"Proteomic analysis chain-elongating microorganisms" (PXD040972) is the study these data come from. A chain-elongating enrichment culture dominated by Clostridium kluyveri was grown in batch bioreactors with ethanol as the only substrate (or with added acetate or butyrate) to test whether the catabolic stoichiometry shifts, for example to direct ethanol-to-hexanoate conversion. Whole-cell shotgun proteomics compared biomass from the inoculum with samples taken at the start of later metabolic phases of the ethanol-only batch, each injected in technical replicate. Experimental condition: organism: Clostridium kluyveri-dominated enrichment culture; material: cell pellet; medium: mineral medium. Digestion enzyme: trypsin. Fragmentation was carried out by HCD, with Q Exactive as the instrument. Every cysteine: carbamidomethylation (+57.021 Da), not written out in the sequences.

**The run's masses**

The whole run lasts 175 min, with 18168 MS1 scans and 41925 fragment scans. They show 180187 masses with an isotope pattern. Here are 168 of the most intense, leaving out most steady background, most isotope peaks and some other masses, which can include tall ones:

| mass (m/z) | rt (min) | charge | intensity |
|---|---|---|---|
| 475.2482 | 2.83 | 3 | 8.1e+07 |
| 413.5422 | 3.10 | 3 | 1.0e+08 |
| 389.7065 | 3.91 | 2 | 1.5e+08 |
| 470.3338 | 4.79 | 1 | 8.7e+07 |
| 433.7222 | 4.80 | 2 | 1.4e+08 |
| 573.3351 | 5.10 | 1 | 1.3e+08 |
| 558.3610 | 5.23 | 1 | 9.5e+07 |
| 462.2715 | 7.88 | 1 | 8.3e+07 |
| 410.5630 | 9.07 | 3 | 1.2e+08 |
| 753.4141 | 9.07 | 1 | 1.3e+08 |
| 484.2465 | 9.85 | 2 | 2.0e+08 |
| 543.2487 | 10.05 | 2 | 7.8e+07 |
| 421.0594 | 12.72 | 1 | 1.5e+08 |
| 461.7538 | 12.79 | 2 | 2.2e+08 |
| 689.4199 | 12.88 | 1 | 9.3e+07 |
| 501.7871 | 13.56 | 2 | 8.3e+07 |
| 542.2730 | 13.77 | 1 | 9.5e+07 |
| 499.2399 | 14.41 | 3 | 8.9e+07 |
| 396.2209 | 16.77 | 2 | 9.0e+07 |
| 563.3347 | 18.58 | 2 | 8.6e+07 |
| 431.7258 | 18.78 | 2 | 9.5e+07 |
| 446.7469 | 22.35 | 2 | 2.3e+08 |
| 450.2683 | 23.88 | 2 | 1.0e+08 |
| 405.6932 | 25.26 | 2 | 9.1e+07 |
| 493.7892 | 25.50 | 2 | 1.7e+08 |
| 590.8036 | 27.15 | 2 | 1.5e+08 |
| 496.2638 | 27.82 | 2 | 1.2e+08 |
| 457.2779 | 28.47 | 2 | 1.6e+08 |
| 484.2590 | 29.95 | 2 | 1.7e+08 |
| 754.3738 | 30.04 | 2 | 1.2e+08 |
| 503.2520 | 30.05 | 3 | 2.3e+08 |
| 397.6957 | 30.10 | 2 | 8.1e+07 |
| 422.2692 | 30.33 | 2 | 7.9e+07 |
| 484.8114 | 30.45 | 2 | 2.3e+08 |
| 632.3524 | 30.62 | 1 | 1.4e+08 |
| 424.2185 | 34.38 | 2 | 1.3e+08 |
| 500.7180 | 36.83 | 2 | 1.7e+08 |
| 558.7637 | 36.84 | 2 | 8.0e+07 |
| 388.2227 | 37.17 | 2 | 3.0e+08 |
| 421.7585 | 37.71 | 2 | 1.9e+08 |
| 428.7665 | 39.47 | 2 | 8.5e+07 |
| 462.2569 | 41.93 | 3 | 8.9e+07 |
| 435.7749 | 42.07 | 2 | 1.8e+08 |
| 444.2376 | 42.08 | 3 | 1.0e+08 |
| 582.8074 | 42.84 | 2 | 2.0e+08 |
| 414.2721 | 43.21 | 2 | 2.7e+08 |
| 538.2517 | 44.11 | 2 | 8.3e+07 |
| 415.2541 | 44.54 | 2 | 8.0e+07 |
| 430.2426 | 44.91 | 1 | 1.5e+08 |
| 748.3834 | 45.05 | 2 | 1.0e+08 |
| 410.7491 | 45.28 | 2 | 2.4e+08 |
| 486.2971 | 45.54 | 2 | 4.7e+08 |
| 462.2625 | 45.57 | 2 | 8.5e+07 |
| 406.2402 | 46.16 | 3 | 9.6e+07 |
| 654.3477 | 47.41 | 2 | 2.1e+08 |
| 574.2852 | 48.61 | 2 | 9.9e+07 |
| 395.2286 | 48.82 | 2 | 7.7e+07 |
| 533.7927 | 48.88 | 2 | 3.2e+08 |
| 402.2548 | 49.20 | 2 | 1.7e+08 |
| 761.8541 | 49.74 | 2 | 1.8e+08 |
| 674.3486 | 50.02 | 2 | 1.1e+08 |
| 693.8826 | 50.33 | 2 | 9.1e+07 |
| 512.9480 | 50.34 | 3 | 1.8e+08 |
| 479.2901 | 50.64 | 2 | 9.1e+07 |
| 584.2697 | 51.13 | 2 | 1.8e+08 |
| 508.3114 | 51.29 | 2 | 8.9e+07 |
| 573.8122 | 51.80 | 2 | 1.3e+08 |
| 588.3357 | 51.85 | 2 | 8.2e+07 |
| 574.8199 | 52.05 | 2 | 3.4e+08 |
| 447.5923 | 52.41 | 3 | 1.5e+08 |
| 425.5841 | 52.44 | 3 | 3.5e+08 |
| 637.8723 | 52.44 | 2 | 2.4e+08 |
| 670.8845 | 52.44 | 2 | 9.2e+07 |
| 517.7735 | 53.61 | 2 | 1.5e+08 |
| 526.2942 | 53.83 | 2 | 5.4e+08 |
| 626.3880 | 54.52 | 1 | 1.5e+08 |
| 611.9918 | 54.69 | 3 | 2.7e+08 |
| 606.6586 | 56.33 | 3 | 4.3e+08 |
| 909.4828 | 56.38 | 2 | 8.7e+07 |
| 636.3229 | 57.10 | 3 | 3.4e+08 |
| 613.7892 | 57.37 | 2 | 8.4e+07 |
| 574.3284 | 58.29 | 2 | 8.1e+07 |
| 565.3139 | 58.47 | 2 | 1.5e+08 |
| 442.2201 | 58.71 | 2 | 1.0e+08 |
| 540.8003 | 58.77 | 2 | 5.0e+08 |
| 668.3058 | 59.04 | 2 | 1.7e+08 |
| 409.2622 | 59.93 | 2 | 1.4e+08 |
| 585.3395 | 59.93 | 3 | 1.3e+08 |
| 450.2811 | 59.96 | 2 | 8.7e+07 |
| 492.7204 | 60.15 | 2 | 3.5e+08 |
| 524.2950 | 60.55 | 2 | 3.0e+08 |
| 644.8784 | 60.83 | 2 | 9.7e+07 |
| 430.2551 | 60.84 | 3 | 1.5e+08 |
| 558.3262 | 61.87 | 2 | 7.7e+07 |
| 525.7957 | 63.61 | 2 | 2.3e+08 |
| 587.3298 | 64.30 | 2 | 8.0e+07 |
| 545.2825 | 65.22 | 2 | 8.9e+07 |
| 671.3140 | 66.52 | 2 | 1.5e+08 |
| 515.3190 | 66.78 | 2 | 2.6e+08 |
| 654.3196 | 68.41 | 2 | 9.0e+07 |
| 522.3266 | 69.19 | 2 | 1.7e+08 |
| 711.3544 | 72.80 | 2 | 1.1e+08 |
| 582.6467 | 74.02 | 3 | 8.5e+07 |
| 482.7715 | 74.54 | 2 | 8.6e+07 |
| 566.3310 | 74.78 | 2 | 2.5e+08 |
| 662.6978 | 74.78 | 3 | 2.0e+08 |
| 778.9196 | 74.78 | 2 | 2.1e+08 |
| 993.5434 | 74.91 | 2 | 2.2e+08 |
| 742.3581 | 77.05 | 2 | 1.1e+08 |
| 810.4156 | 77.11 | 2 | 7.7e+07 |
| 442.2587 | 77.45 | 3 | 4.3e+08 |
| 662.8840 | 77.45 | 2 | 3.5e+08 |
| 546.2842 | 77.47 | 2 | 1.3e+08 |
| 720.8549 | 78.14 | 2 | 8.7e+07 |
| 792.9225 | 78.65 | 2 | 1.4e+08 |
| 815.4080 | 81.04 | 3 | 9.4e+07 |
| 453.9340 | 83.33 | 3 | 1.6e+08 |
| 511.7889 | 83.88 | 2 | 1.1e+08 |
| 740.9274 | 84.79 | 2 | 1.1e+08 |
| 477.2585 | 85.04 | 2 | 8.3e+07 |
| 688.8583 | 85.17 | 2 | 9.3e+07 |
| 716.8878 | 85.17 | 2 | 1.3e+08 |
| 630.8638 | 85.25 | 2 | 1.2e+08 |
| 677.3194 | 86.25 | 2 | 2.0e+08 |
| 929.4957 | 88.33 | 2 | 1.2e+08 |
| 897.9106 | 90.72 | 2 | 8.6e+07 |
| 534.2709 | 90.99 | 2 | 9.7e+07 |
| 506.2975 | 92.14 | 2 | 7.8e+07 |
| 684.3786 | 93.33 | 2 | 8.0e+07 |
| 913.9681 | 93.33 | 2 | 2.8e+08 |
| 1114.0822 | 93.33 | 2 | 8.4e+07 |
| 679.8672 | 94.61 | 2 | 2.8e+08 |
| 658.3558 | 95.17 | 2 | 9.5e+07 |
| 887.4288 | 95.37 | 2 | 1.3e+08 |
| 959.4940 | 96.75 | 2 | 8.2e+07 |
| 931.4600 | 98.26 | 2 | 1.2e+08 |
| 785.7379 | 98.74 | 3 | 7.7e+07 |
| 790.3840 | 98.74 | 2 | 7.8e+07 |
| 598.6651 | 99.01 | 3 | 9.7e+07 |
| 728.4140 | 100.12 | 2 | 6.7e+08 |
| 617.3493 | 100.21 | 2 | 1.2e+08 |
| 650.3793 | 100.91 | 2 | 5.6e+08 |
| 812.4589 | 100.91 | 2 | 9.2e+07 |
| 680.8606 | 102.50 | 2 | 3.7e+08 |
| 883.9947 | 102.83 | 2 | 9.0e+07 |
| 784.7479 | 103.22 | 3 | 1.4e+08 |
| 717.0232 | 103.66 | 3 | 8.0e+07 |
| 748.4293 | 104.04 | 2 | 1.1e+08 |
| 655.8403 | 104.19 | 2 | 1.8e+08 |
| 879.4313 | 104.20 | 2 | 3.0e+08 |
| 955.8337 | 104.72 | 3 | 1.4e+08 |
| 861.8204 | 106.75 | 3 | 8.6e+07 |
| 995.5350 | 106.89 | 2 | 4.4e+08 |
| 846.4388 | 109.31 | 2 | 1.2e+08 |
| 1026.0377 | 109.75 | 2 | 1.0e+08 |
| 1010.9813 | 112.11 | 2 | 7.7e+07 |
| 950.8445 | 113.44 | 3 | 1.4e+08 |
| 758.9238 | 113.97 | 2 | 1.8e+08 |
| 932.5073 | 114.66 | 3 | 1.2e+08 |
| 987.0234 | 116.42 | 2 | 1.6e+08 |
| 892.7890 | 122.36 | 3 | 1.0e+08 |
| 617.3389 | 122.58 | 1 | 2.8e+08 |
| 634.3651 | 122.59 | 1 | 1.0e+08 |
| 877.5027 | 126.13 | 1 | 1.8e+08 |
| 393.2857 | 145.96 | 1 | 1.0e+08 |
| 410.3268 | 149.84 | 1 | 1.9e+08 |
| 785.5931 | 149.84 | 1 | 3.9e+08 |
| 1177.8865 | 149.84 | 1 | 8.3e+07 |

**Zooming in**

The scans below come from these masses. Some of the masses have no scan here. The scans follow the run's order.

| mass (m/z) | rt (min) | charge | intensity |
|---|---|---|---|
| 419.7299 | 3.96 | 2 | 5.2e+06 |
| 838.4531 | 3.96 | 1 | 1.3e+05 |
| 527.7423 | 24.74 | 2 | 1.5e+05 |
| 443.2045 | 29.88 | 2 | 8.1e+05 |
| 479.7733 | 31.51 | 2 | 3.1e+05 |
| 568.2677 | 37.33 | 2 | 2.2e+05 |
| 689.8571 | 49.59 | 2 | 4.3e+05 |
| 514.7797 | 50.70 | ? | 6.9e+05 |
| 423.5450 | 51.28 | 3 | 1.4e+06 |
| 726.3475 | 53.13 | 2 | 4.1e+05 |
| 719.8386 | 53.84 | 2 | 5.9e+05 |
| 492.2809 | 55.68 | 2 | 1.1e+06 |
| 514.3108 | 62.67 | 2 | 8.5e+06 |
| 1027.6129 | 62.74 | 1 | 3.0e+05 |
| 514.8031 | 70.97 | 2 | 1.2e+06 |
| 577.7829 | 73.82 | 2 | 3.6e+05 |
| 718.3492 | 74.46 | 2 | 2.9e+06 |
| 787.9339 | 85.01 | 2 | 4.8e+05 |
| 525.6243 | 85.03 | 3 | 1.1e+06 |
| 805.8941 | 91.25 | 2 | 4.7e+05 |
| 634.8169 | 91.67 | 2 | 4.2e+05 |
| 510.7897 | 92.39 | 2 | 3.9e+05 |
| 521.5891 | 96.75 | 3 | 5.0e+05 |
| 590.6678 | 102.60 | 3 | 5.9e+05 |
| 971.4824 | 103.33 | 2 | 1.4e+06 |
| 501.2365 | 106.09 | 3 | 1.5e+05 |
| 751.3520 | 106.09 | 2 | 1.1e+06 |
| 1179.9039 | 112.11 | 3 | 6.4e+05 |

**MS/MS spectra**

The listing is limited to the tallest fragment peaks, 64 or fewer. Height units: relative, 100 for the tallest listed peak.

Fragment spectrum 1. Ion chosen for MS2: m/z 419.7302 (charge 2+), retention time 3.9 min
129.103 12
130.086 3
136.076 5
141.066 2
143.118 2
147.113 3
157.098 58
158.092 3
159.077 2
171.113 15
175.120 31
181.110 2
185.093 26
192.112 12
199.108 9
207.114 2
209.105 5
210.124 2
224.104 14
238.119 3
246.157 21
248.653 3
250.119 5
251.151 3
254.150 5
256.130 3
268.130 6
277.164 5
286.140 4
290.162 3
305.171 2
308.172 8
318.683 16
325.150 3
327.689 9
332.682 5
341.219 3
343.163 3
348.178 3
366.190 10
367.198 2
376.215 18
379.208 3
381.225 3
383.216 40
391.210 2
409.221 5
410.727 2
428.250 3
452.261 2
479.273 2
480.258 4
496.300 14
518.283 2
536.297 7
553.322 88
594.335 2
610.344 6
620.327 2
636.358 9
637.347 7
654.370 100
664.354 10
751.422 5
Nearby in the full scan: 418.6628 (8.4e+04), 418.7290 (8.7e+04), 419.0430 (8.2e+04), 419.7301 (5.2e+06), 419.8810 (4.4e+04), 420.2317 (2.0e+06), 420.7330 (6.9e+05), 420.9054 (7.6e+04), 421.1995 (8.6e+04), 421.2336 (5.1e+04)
Rank 1: SPTGLHAR (90%)
Assignments:
* 175.120 = y(1)
* 246.157 = y(2)
* 383.216 = y(3)
* 496.300 = y(4)
* 248.653 = y(4)++
* 553.322 = y(5)
* 277.164 = y(5)++
* 654.370 = y(6)
* 327.689 = y(6)++
* 751.422 = y(7)
* 376.215 = y(7)++
* 185.093 = b(2)
* 286.140 = b(3)
* 343.163 = b(4)
* 158.092 = y(1)-NH3
* 366.190 = y(3)-NH3
* 479.273 = y(4)-NH3
* 536.297 = y(5)-NH3
* 636.358 = y(6)-H2O
* 637.347 = y(6)-NH3
* 318.683 = y(6)-H2O++
* 268.130 = b(3)-H2O
* 325.150 = b(4)-H2O
* 157.098 = a(2)
* 410.727 = parent-H2O++
* 141.066 = TG-H2O internal
* 143.118 = GL-CO internal
* 159.077 = TG internal
* 171.113 = GL internal
* 181.110 = HA-CO internal
* 199.108 = PT internal
* 209.105 = HA internal
* 238.119 = PTG-H2O internal
* 251.151 = LH internal
* 256.130 = PTG internal
* 308.172 = GLH internal
* 379.208 = GLHA internal
* 409.221 = TGLH internal

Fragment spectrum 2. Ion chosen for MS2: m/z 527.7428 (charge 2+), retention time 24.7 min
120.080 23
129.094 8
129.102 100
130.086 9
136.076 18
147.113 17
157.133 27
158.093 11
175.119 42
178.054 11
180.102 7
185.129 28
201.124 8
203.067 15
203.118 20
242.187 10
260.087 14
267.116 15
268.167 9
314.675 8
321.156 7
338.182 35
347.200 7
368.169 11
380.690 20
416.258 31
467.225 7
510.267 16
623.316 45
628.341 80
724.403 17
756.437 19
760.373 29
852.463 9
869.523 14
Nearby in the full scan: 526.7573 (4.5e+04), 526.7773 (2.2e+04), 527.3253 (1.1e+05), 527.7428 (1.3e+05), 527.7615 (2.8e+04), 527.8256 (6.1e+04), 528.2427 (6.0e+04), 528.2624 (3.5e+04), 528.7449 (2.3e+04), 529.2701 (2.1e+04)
Rank 1: M[Oxidation]FHGVEYR (99%)
Assignments:
* 175.119 = y(1)
* 338.182 = y(2)
* 467.225 = y(3)
* 623.316 = y(5)
* 760.373 = y(6)
* 380.690 = y(6)++
* 158.093 = y(1)-NH3
* 321.156 = y(2)-NH3
* 368.169 = b(3)-CH4SO
* 267.116 = a(2)
* 120.080 = imm(F)
* 136.076 = imm(Y)

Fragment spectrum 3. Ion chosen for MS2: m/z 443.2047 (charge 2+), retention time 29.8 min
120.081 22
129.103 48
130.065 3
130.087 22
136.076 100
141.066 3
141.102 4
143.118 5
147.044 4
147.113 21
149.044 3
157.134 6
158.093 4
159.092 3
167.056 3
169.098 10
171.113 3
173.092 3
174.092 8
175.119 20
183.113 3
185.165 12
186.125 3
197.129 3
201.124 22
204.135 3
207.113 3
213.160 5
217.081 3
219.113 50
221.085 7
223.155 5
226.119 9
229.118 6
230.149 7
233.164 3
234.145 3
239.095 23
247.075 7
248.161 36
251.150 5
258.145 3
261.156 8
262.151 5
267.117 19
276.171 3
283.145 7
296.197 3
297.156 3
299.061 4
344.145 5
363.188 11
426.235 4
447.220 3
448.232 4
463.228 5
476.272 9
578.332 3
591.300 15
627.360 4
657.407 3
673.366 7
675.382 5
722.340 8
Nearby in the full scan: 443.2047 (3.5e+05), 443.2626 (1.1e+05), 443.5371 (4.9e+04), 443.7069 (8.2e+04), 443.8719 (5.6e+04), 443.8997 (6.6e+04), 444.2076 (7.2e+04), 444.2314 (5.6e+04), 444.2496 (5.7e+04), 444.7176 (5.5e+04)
Rank 1: YMDIDTK (99%)
Assignments:
* 147.113 = y(1)
* 248.161 = y(2)
* 363.188 = y(3)
* 476.272 = y(4)
* 591.300 = y(5)
* 722.340 = y(6)
* 129.103 = y(1)-H2O
* 130.087 = y(1)-NH3
* 230.149 = y(2)-H2O
* 267.117 = a(2)
* 344.145 = DID internal
* 136.076 = imm(Y)

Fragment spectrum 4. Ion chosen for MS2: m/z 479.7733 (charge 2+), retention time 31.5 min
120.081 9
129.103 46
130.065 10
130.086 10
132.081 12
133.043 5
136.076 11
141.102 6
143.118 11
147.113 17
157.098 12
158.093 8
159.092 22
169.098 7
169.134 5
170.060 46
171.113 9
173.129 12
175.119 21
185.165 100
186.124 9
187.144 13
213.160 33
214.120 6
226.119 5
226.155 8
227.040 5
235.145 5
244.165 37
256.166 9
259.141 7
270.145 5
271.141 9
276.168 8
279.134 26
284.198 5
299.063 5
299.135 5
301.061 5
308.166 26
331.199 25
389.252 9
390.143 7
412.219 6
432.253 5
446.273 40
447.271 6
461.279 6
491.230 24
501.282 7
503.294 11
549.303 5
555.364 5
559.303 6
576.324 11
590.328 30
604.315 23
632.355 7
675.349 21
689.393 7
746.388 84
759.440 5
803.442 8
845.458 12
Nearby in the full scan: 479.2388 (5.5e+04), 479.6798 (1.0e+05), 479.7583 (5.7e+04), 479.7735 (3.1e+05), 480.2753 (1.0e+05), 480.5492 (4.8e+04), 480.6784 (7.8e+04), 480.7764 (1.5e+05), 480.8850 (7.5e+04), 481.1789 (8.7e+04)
Rank 1: IVAAICSPK (99%)
Assignments:
* 147.113 = y(1)
* 244.165 = y(2)
* 331.199 = y(3)
* 491.230 = y(4)
* 604.315 = y(5)
* 675.349 = y(6)
* 746.388 = y(7)
* 845.458 = y(8)
* 213.160 = b(2)
* 284.198 = b(3)
* 129.103 = y(1)-H2O
* 130.086 = y(1)-NH3
* 226.155 = y(2)-H2O
* 185.165 = a(2)
* 256.166 = AAI internal
* 133.043 = imm(C(cam))

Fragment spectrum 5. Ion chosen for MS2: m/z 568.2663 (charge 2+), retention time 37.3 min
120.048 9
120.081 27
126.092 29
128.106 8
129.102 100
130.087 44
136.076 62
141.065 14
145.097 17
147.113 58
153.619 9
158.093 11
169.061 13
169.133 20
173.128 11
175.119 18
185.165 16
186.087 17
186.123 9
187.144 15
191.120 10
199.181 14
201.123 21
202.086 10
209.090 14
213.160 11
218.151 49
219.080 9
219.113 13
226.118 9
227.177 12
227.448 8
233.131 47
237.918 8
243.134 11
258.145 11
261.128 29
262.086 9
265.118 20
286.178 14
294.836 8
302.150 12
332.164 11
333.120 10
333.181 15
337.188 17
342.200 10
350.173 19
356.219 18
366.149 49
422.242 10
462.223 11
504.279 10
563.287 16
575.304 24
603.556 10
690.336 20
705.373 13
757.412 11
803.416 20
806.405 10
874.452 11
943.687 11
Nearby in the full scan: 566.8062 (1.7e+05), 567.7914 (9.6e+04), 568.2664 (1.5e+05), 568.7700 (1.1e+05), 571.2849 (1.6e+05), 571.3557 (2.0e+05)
Rank 1: ANM[Oxidation]LDLEDAK (98%)
Assignments:
* 147.113 = y(1)
* 218.151 = y(2)
* 333.181 = y(3)
* 462.223 = y(4)
* 575.304 = y(5)
* 690.336 = y(6)
* 803.416 = y(7)
* 186.087 = b(2)
* 333.120 = b(3)
* 129.102 = y(1)-H2O
* 130.087 = y(1)-NH3
* 201.123 = y(2)-NH3
* 169.061 = b(2)-NH3
* 158.093 = a(2)
* 342.200 = LDL internal

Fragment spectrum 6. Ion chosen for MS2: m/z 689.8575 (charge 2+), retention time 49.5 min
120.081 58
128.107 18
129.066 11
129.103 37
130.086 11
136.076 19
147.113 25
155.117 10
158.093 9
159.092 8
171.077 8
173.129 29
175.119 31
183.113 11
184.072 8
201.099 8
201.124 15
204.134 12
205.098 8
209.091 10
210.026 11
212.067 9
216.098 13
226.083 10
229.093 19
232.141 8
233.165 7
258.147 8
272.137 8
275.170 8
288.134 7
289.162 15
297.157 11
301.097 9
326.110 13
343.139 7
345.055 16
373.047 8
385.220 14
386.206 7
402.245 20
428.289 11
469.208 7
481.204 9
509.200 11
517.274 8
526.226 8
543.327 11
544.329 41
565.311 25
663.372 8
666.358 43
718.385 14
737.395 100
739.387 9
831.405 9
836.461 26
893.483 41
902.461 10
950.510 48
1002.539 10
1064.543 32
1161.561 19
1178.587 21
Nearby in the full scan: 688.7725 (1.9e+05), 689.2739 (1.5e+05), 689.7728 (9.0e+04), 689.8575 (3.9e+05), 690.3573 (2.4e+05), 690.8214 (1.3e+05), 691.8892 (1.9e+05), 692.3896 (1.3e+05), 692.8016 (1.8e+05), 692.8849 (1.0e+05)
Rank 1: VTNNGGVATYLNR (99%)
Assignments:
* 175.119 = y(1)
* 289.162 = y(2)
* 402.245 = y(3)
* 565.311 = y(4)
* 666.358 = y(5)
* 737.395 = y(6)
* 836.461 = y(7)
* 893.483 = y(8)
* 950.510 = y(9)
* 1064.543 = y(10)
* 1178.587 = y(11)
* 201.124 = b(2)
* 158.093 = y(1)-NH3
* 272.137 = y(2)-NH3
* 385.220 = y(3)-NH3
* 1161.561 = y(11)-NH3
* 183.113 = b(2)-H2O
* 297.157 = b(3)-H2O
* 469.208 = b(5)-NH3
* 526.226 = b(6)-NH3
* 173.129 = a(2)
* 201.099 = NN-CO internal
* 216.098 = TN internal
* 229.093 = NN internal
* 136.076 = imm(Y)

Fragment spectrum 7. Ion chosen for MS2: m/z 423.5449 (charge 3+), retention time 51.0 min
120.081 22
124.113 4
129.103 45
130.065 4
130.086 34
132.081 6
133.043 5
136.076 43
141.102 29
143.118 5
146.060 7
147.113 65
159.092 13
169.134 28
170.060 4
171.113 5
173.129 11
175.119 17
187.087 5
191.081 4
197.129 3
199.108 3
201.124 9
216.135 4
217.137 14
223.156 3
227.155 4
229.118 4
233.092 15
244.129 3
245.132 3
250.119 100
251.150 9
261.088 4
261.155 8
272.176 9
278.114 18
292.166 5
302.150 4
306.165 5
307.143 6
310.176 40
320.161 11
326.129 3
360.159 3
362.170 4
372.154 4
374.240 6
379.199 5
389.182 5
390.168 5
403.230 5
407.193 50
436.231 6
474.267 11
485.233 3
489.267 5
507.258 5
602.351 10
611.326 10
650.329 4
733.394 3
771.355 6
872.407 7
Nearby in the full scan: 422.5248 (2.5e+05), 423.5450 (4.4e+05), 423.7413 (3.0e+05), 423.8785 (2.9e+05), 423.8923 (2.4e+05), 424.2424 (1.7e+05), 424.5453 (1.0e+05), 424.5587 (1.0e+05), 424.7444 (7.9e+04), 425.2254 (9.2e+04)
Rank 1: IWPTCHALDR (90%)
Assignments:
* 175.119 = y(1)
* 403.230 = y(3)
* 474.267 = y(4)
* 611.326 = y(5)
* 306.165 = y(5)++
* 771.355 = y(6)
* 872.407 = y(7)
* 485.233 = y(8)++
* 389.182 = b(6)-H2O++
* 272.176 = a(2)
* 133.043 = imm(C(cam))
* 159.092 = imm(W)

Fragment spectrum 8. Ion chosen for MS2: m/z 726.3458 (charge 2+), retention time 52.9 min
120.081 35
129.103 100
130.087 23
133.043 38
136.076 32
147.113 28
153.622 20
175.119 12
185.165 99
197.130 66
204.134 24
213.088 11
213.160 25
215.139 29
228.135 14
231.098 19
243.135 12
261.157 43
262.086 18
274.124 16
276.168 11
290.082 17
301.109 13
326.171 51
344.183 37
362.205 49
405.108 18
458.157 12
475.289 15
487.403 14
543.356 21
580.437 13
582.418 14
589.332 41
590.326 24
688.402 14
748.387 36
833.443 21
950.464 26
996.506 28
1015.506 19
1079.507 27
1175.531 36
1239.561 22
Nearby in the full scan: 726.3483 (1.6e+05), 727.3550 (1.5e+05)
Rank 1: VLCEDM[Oxidation]VNLTGGK (99%)
Assignments:
* 147.113 = y(1)
* 204.134 = y(2)
* 261.157 = y(3)
* 362.205 = y(4)
* 475.289 = y(5)
* 589.332 = y(6)
* 688.402 = y(7)
* 950.464 = y(9)
* 1079.507 = y(10)
* 213.160 = b(2)
* 129.103 = y(1)-H2O
* 130.087 = y(1)-NH3
* 1015.506 = y(10)-CH4SO
* 185.165 = a(2)
* 405.108 = CED internal
* 133.043 = imm(C(cam))

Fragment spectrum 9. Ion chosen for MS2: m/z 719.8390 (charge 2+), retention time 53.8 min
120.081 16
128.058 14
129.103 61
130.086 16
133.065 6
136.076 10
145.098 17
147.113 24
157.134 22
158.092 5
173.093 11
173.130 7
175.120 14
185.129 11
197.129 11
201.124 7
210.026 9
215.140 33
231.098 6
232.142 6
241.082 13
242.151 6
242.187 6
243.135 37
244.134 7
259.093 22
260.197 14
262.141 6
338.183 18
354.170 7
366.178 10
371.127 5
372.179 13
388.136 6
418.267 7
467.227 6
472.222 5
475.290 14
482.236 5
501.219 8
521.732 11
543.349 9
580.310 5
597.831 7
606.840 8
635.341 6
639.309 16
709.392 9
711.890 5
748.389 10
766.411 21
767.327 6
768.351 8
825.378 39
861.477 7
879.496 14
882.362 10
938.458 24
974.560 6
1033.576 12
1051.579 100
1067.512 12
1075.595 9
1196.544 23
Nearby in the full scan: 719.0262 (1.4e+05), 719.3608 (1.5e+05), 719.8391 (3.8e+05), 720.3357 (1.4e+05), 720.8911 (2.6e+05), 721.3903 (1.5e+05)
Rank 1: IEEELGETAEYR (99%)
Assignments:
* 175.120 = y(1)
* 338.183 = y(2)
* 467.227 = y(3)
* 639.309 = y(5)
* 768.351 = y(6)
* 825.378 = y(7)
* 938.458 = y(8)
* 1067.512 = y(9)
* 1196.544 = y(10)
* 243.135 = b(2)
* 372.179 = b(3)
* 501.219 = b(4)
* 158.092 = y(1)-NH3
* 354.170 = b(3)-H2O
* 215.140 = a(2)
* 388.136 = EEE internal
* 136.076 = imm(Y)

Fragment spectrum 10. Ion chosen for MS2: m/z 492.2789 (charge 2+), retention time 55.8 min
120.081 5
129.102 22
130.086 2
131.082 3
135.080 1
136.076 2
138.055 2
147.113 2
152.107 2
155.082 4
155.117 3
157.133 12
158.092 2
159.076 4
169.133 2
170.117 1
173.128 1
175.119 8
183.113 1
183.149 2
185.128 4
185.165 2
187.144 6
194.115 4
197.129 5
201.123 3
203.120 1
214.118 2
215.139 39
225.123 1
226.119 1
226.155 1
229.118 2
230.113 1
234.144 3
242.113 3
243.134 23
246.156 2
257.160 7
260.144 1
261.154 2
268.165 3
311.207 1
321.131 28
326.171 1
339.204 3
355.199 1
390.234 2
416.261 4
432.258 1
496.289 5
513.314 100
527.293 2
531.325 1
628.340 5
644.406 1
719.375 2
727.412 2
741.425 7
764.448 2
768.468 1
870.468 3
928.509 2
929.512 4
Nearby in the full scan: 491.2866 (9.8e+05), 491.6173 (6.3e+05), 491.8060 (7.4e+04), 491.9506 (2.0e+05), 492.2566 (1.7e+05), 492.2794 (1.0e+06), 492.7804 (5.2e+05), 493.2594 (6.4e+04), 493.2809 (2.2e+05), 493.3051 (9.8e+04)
Rank 1: LELDAPVAR (80%) or LELDPAVAR (10%)
Assignments for the leading candidate:
* 175.119 = y(1)
* 246.156 = y(2)
* 513.314 = y(5)
* 257.160 = y(5)++
* 628.340 = y(6)
* 741.425 = y(7)
* 870.468 = y(8)
* 243.134 = b(2)
* 158.092 = y(1)-NH3
* 496.289 = y(5)-NH3
* 225.123 = b(2)-H2O
* 215.139 = a(2)
* 169.133 = PV-CO internal
* 197.129 = PV internal
* 201.123 = LD-CO internal
* 229.118 = LD internal
* 268.165 = APV internal
* 339.204 = APVA internal

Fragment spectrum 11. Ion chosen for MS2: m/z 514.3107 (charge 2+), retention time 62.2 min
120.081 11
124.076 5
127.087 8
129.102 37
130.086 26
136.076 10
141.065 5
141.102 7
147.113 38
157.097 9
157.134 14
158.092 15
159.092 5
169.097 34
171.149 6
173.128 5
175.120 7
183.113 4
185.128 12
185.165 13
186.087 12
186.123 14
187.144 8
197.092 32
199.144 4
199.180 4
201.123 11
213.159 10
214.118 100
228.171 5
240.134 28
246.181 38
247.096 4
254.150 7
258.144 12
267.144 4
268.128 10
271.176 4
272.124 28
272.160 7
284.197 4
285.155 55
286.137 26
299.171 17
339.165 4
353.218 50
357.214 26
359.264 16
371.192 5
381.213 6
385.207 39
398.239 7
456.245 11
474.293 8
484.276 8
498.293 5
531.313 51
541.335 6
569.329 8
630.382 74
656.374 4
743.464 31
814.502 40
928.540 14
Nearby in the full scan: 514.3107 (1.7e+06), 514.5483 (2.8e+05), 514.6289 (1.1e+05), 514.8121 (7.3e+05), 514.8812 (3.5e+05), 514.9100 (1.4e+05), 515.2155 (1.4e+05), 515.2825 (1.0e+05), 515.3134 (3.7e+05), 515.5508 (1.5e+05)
Rank 1: VNALVGDIVK (99%)
Assignments:
* 147.113 = y(1)
* 246.181 = y(2)
* 359.264 = y(3)
* 474.293 = y(4)
* 531.313 = y(5)
* 630.382 = y(6)
* 743.464 = y(7)
* 814.502 = y(8)
* 928.540 = y(9)
* 214.118 = b(2)
* 285.155 = b(3)
* 398.239 = b(4)
* 129.102 = y(1)-H2O
* 130.086 = y(1)-NH3
* 228.171 = y(2)-H2O
* 197.092 = b(2)-NH3
* 267.144 = b(3)-H2O
* 268.128 = b(3)-NH3
* 381.213 = b(4)-NH3
* 186.123 = a(2)
* 157.097 = VG internal
* 157.134 = AL-CO internal
* 158.092 = NA-CO internal
* 185.128 = AL internal
* 185.165 = LV-CO internal
* 186.087 = NA internal
* 213.159 = LV internal
* 272.124 = VGD internal
* 284.197 = ALV internal
* 286.137 = GDI internal
* 299.171 = NAL internal
* 385.207 = LVGD internal

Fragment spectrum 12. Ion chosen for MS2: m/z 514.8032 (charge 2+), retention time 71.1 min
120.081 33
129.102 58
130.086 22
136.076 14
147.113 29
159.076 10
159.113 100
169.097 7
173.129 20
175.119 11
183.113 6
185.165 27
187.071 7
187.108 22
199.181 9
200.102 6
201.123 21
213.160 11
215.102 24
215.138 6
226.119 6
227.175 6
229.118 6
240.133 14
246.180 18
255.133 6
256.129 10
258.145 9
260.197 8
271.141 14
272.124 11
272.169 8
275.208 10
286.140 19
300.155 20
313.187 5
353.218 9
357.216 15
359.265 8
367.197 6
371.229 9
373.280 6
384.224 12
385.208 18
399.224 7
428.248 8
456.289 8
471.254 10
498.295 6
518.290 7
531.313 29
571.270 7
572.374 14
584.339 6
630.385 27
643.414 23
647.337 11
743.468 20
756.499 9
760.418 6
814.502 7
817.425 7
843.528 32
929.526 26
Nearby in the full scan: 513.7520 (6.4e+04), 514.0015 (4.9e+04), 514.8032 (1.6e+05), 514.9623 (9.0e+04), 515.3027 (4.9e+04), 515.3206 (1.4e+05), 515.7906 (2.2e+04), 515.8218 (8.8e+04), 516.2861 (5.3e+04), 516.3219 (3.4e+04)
Relative to scan 11, the neutral mass is about 0.98 Da heavier. Recurring here: that scan's y(1), y(2), y(3), y(5), y(6), y(7) and y(8). Shifted by that mass: scan 11's b(2) to 215.102, b(3) to 286.140, b(4) to 399.224, y(9) to 929.526.
Rank 1: VN[Deamidated]ALVGDIVK (99%)
Assignments:
* 147.113 = y(1)
* 246.180 = y(2)
* 359.265 = y(3)
* 531.313 = y(5)
* 630.385 = y(6)
* 743.468 = y(7)
* 814.502 = y(8)
* 929.526 = y(9)
* 215.102 = b(2)
* 286.140 = b(3)
* 399.224 = b(4)
* 498.295 = b(5)
* 129.102 = y(1)-H2O
* 130.086 = y(1)-NH3
* 187.108 = a(2)
* 258.145 = a(3)
* 371.229 = a(4)
* 272.124 = VGD internal
* 300.155 = N[Deamidated]AL internal
* 385.208 = LVGD internal

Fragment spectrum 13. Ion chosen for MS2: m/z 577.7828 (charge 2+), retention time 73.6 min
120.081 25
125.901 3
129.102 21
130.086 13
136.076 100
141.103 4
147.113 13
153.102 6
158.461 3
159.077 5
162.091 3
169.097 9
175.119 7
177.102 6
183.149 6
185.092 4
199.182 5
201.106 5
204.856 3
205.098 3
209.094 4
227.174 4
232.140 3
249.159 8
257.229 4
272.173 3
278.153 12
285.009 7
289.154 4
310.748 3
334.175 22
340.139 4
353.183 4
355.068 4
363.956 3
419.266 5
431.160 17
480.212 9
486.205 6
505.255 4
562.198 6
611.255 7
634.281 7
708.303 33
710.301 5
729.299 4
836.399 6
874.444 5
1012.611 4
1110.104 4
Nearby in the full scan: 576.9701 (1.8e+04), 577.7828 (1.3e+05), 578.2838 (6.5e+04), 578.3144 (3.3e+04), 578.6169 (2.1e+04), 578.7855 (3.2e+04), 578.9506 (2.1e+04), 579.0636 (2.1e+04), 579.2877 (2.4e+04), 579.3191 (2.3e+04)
Rank 1: LGYIPMSDMK (99%)
Assignments:
* 147.113 = y(1)
* 278.153 = y(2)
* 480.212 = y(4)
* 611.255 = y(5)
* 708.303 = y(6)
* 334.175 = b(3)
* 129.102 = y(1)-H2O
* 130.086 = y(1)-NH3
* 153.102 = b(2)-H2O
* 431.160 = PMSD internal
* 562.198 = PMSDM internal
* 136.076 = imm(Y)

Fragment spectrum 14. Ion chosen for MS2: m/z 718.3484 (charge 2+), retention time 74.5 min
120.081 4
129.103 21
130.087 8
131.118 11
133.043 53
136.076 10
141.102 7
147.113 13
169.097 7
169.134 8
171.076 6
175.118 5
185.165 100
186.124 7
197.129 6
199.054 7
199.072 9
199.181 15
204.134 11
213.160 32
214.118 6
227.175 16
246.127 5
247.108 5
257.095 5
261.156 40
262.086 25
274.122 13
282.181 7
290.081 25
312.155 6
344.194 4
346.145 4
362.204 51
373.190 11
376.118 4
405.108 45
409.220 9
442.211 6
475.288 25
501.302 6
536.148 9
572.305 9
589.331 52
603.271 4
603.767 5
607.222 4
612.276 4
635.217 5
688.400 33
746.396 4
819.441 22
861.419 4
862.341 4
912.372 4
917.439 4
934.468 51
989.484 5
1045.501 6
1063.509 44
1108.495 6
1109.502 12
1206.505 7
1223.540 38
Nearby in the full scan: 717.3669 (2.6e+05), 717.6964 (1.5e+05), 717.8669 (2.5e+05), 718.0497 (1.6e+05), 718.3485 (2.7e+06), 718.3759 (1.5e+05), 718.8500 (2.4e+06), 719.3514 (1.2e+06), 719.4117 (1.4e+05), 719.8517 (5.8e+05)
Compared with scan 8, this peptide measures about 15.99 Da lighter. The peaks in common include that scan's b(2), y(1), y(2), y(3), y(4), y(5), y(6) and y(7). Moved by the same mass: that scan's y(9) to 934.468, y(10) to 1063.509.
Rank 1: VLCEDMVNLTGGK (99%)
Assignments:
* 147.113 = y(1)
* 204.134 = y(2)
* 261.156 = y(3)
* 362.204 = y(4)
* 475.288 = y(5)
* 589.331 = y(6)
* 688.400 = y(7)
* 819.441 = y(8)
* 934.468 = y(9)
* 1063.509 = y(10)
* 1223.540 = y(11)
* 612.276 = y(11)++
* 213.160 = b(2)
* 373.190 = b(3)
* 129.103 = y(1)-H2O
* 130.087 = y(1)-NH3
* 186.124 = y(2)-H2O
* 344.194 = y(4)-H2O
* 572.305 = y(6)-NH3
* 917.439 = y(9)-NH3
* 1045.501 = y(10)-H2O
* 1206.505 = y(11)-NH3
* 603.271 = y(11)-H2O++
* 185.165 = a(2)
* 214.118 = VN internal
* 246.127 = LC-CO internal
* 262.086 = CE-CO internal
* 274.122 = LC internal
* 290.081 = CE internal
* 346.145 = DMV internal
* 376.118 = EDM internal
* 405.108 = CED internal
* 536.148 = CEDM internal
* 133.043 = imm(C(cam))
* 603.767 = y(11)-H2O++ 13C

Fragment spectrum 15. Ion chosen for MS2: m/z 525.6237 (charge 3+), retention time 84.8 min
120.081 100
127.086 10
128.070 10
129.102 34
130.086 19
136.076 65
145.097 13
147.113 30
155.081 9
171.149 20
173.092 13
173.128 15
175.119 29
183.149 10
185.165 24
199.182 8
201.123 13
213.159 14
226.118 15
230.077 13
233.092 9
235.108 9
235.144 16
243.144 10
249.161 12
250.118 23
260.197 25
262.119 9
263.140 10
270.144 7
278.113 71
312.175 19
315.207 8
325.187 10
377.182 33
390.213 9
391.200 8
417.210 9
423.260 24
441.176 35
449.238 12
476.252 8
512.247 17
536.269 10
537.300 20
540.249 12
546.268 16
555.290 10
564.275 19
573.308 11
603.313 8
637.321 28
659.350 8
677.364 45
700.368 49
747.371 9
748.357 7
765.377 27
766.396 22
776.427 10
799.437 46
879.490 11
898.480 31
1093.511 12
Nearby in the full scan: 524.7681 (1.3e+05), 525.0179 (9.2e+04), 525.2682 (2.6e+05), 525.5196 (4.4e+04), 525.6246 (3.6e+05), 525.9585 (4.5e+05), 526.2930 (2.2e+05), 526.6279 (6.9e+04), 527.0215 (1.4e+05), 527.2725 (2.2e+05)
Rank 1: NKFSSIVVYNYIK (99%)
Assignments:
* 147.113 = y(1)
* 260.197 = y(2)
* 423.260 = y(3)
* 537.300 = y(4)
* 700.368 = y(5)
* 799.437 = y(6)
* 243.144 = b(2)
* 390.213 = b(3)
* 564.275 = b(5)
* 677.364 = b(6)
* 776.427 = b(7)
* 129.102 = y(1)-H2O
* 130.086 = y(1)-NH3
* 226.118 = b(2)-NH3
* 546.268 = b(5)-H2O
* 659.350 = b(6)-H2O
* 173.128 = SI-CO internal
* 201.123 = SI internal
* 235.108 = FS internal
* 235.144 = VY-CO internal
* 250.118 = YN-CO internal
* 263.140 = VY internal
* 278.113 = YN internal
* 377.182 = VYN internal
* 391.200 = NYI internal
* 441.176 = YNY internal
* 476.252 = VVYN internal
* 540.249 = VYNY internal
* 120.081 = imm(F)
* 136.076 = imm(Y)
Probable second peptide in the scan: VLENFISSLDNVQTSHHR, 4+, precursor 524.77. Ions: y(1) 175.119, b(2) 213.159, y(2) 312.175, y(3) 449.238, y(4) 536.269, b(5) 603.313, y(5) 637.321, y(6) 765.377, y(9) 1093.511

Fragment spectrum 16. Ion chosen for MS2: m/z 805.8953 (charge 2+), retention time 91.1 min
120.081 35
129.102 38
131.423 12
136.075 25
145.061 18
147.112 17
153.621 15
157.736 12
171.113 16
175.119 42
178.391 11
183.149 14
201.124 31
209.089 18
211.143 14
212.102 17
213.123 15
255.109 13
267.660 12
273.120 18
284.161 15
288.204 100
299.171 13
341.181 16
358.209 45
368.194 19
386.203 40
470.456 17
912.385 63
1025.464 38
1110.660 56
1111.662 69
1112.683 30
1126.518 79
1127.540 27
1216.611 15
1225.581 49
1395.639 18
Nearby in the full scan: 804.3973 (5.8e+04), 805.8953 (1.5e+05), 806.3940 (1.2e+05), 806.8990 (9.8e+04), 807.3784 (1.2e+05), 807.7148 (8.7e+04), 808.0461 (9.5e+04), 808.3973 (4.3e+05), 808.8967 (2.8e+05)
Rank 1: SGAGLVTLGCYEDIR (99%)
Assignments:
* 175.119 = y(1)
* 288.204 = y(2)
* 912.385 = y(7)
* 1025.464 = y(8)
* 1126.518 = y(9)
* 1225.581 = y(10)
* 145.061 = b(2)
* 273.120 = b(4)
* 386.203 = b(5)
* 255.109 = b(4)-H2O
* 368.194 = b(5)-H2O
* 358.209 = a(5)
* 171.113 = GL internal
* 201.124 = VT internal
* 299.171 = GAGL internal
* 136.075 = imm(Y)

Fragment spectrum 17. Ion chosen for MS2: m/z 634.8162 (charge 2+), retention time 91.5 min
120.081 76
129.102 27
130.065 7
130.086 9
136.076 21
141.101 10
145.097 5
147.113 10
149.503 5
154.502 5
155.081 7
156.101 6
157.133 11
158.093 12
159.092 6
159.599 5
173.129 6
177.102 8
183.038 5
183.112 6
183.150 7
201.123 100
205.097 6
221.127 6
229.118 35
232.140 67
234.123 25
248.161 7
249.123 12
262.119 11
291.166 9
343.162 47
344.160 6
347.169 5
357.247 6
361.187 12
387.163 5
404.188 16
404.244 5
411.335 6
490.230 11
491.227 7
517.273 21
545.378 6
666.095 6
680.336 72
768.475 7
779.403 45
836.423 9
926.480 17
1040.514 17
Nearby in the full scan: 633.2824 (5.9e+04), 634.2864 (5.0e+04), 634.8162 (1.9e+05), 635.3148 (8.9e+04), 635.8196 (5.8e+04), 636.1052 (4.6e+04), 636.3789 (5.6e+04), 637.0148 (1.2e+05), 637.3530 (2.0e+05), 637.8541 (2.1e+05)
Rank 1: DINFVYIGDGR (99%)
Assignments:
* 232.140 = y(2)
* 347.169 = y(3)
* 404.188 = y(4)
* 517.273 = y(5)
* 680.336 = y(6)
* 779.403 = y(7)
* 926.480 = y(8)
* 1040.514 = y(9)
* 229.118 = b(2)
* 343.162 = b(3)
* 490.230 = b(4)
* 158.093 = y(1)-NH3
* 387.163 = y(4)-NH3
* 201.123 = a(2)
* 234.123 = NF-CO internal
* 262.119 = NF internal
* 361.187 = NFV internal
* 120.081 = imm(F)
* 136.076 = imm(Y)

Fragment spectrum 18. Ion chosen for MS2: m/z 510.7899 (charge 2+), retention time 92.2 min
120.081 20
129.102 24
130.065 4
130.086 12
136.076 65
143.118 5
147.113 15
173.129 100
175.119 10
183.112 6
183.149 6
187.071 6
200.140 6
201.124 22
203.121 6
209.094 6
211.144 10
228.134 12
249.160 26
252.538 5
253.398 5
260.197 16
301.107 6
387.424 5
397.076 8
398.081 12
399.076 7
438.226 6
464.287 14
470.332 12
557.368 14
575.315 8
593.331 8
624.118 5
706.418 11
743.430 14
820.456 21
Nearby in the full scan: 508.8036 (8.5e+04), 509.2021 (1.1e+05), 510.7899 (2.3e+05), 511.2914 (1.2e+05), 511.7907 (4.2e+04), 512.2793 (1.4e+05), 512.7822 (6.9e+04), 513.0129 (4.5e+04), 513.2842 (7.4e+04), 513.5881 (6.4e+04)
Rank 1: SLNLEGFIK (99%)
Assignments:
* 147.113 = y(1)
* 260.197 = y(2)
* 464.287 = y(4)
* 593.331 = y(5)
* 706.418 = y(6)
* 820.456 = y(7)
* 201.124 = b(2)
* 129.102 = y(1)-H2O
* 130.086 = y(1)-NH3
* 575.315 = y(5)-H2O
* 183.112 = b(2)-H2O
* 173.129 = a(2)
* 187.071 = EG internal
* 200.140 = LN-CO internal
* 228.134 = LN internal
* 120.081 = imm(F)

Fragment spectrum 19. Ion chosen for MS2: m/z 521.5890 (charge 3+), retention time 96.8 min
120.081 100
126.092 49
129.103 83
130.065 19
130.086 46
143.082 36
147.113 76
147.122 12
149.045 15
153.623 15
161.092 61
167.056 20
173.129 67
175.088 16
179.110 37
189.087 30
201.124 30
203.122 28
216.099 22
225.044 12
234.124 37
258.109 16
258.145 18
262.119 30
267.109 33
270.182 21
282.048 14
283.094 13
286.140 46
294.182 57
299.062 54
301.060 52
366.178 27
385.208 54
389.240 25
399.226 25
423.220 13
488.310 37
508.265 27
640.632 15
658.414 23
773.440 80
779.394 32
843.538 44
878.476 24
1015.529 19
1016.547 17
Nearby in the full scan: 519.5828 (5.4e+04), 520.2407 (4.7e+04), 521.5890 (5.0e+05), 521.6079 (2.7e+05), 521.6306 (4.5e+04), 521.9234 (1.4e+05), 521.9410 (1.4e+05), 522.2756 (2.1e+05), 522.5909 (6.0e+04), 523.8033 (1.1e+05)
Rank 1: TSMVEHVENELFK (99%)
Assignments:
* 147.113 = y(1)
* 294.182 = y(2)
* 779.394 = y(6)
* 878.476 = y(7)
* 1015.529 = y(8)
* 508.265 = y(8)++
* 189.087 = b(2)
* 129.103 = y(1)-H2O
* 130.086 = y(1)-NH3
* 161.092 = a(2)
* 366.178 = VEH internal
* 120.081 = imm(F)

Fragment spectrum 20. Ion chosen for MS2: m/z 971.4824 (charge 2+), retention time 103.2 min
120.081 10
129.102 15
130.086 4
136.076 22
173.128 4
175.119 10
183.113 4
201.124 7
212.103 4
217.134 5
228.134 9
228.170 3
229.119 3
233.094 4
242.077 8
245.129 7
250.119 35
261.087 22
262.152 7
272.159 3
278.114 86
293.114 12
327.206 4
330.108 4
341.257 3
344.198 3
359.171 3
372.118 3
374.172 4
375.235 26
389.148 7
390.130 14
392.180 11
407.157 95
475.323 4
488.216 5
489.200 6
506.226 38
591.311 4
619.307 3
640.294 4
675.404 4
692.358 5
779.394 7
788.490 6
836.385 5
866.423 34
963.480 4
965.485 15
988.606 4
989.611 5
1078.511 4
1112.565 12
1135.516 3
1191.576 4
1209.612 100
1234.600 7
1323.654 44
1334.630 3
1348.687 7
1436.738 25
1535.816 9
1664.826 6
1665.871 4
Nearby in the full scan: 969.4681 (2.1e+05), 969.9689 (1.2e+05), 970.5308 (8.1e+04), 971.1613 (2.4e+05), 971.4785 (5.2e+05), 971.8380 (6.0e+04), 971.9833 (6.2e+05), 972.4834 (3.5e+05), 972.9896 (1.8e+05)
Rank 1: NYEVINPFVSSTTDSLR (98%)
Assignments:
* 175.119 = y(1)
* 375.235 = y(3)
* 591.311 = y(5)
* 692.358 = y(6)
* 779.394 = y(7)
* 866.423 = y(8)
* 965.485 = y(9)
* 1112.565 = y(10)
* 1209.612 = y(11)
* 1323.654 = y(12)
* 1436.738 = y(13)
* 1535.816 = y(14)
* 278.114 = b(2)
* 407.157 = b(3)
* 506.226 = b(4)
* 619.307 = b(5)
* 261.087 = b(2)-NH3
* 389.148 = b(3)-H2O
* 390.130 = b(3)-NH3
* 488.216 = b(4)-H2O
* 489.200 = b(4)-NH3
* 1334.630 = b(12)-NH3
* 250.119 = a(2)
* 173.128 = SL-CO internal
* 183.113 = SL-H2O internal
* 201.124 = SL internal
* 212.103 = NP internal
* 217.134 = PF-CO internal
* 228.134 = IN internal
* 229.119 = EV internal
* 245.129 = PF internal
* 293.114 = YE internal
* 327.206 = VIN internal
* 344.198 = PFV internal
* 359.171 = NPF internal
* 374.172 = YEV-H2O internal
* 392.180 = YEV internal
* 120.081 = imm(F)
* 136.076 = imm(Y)

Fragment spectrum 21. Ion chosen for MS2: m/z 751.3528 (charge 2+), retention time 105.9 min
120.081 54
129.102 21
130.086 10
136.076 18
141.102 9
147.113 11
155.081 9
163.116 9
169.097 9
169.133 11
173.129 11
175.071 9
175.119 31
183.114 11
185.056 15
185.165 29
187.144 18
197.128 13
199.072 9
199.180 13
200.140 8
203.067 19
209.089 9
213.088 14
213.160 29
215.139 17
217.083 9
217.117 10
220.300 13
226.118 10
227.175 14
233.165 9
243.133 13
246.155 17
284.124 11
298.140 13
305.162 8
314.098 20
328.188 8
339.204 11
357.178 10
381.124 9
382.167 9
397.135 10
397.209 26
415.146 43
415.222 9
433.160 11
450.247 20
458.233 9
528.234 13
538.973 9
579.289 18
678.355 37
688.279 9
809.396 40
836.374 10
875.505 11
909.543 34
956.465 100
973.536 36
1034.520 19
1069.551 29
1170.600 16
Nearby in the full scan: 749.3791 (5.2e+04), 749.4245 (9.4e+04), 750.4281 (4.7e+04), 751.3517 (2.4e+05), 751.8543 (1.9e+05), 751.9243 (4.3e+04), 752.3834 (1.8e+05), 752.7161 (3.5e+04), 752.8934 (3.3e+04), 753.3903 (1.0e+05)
Rank 1: DSETLFMVEQFR (99%)
Assignments:
* 175.119 = y(1)
* 450.247 = y(3)
* 579.289 = y(4)
* 678.355 = y(5)
* 809.396 = y(6)
* 956.465 = y(7)
* 1069.551 = y(8)
* 1170.600 = y(9)
* 203.067 = b(2)
* 433.160 = b(4)
* 305.162 = y(2)-NH3
* 185.056 = b(2)-H2O
* 314.098 = b(3)-H2O
* 415.146 = b(4)-H2O
* 528.234 = b(5)-H2O
* 175.071 = a(2)
* 187.144 = TL-CO internal
* 197.128 = TL-H2O internal
* 199.072 = SE-H2O internal
* 215.139 = TL internal
* 217.083 = SE internal
* 357.178 = VEQ internal
* 120.081 = imm(F)

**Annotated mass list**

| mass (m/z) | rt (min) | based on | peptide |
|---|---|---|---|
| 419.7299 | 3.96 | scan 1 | SPTGLHAR |
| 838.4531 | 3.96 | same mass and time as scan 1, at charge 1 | SPTGLHAR |
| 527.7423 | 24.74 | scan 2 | M[Oxidation]FHGVEYR |
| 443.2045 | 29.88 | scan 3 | YMDIDTK |
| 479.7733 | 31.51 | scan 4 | IVAAICSPK |
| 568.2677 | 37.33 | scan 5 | ANM[Oxidation]LDLEDAK |
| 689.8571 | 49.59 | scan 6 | VTNNGGVATYLNR |
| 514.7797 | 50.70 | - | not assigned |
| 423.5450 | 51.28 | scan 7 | IWPTCHALDR |
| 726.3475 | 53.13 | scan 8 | VLCEDM[Oxidation]VNLTGGK |
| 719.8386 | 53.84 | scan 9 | IEEELGETAEYR |
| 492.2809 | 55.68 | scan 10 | LELDAPVAR (uncertain) |
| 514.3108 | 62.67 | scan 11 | VNALVGDIVK |
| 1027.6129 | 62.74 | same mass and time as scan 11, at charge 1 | VNALVGDIVK |
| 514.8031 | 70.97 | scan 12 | VN[Deamidated]ALVGDIVK |
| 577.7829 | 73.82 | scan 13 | LGYIPMSDMK |
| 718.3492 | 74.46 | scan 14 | VLCEDMVNLTGGK |
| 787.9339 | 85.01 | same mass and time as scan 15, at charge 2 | NKFSSIVVYNYIK |
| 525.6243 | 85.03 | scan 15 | NKFSSIVVYNYIK |
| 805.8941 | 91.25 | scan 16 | SGAGLVTLGCYEDIR |
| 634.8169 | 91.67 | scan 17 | DINFVYIGDGR |
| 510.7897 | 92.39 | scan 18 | SLNLEGFIK |
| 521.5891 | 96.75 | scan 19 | TSMVEHVENELFK |
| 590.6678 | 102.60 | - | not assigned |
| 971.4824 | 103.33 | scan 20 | NYEVINPFVSSTTDSLR |
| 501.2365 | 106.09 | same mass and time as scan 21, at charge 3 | DSETLFMVEQFR |
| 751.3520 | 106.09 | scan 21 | DSETLFMVEQFR |
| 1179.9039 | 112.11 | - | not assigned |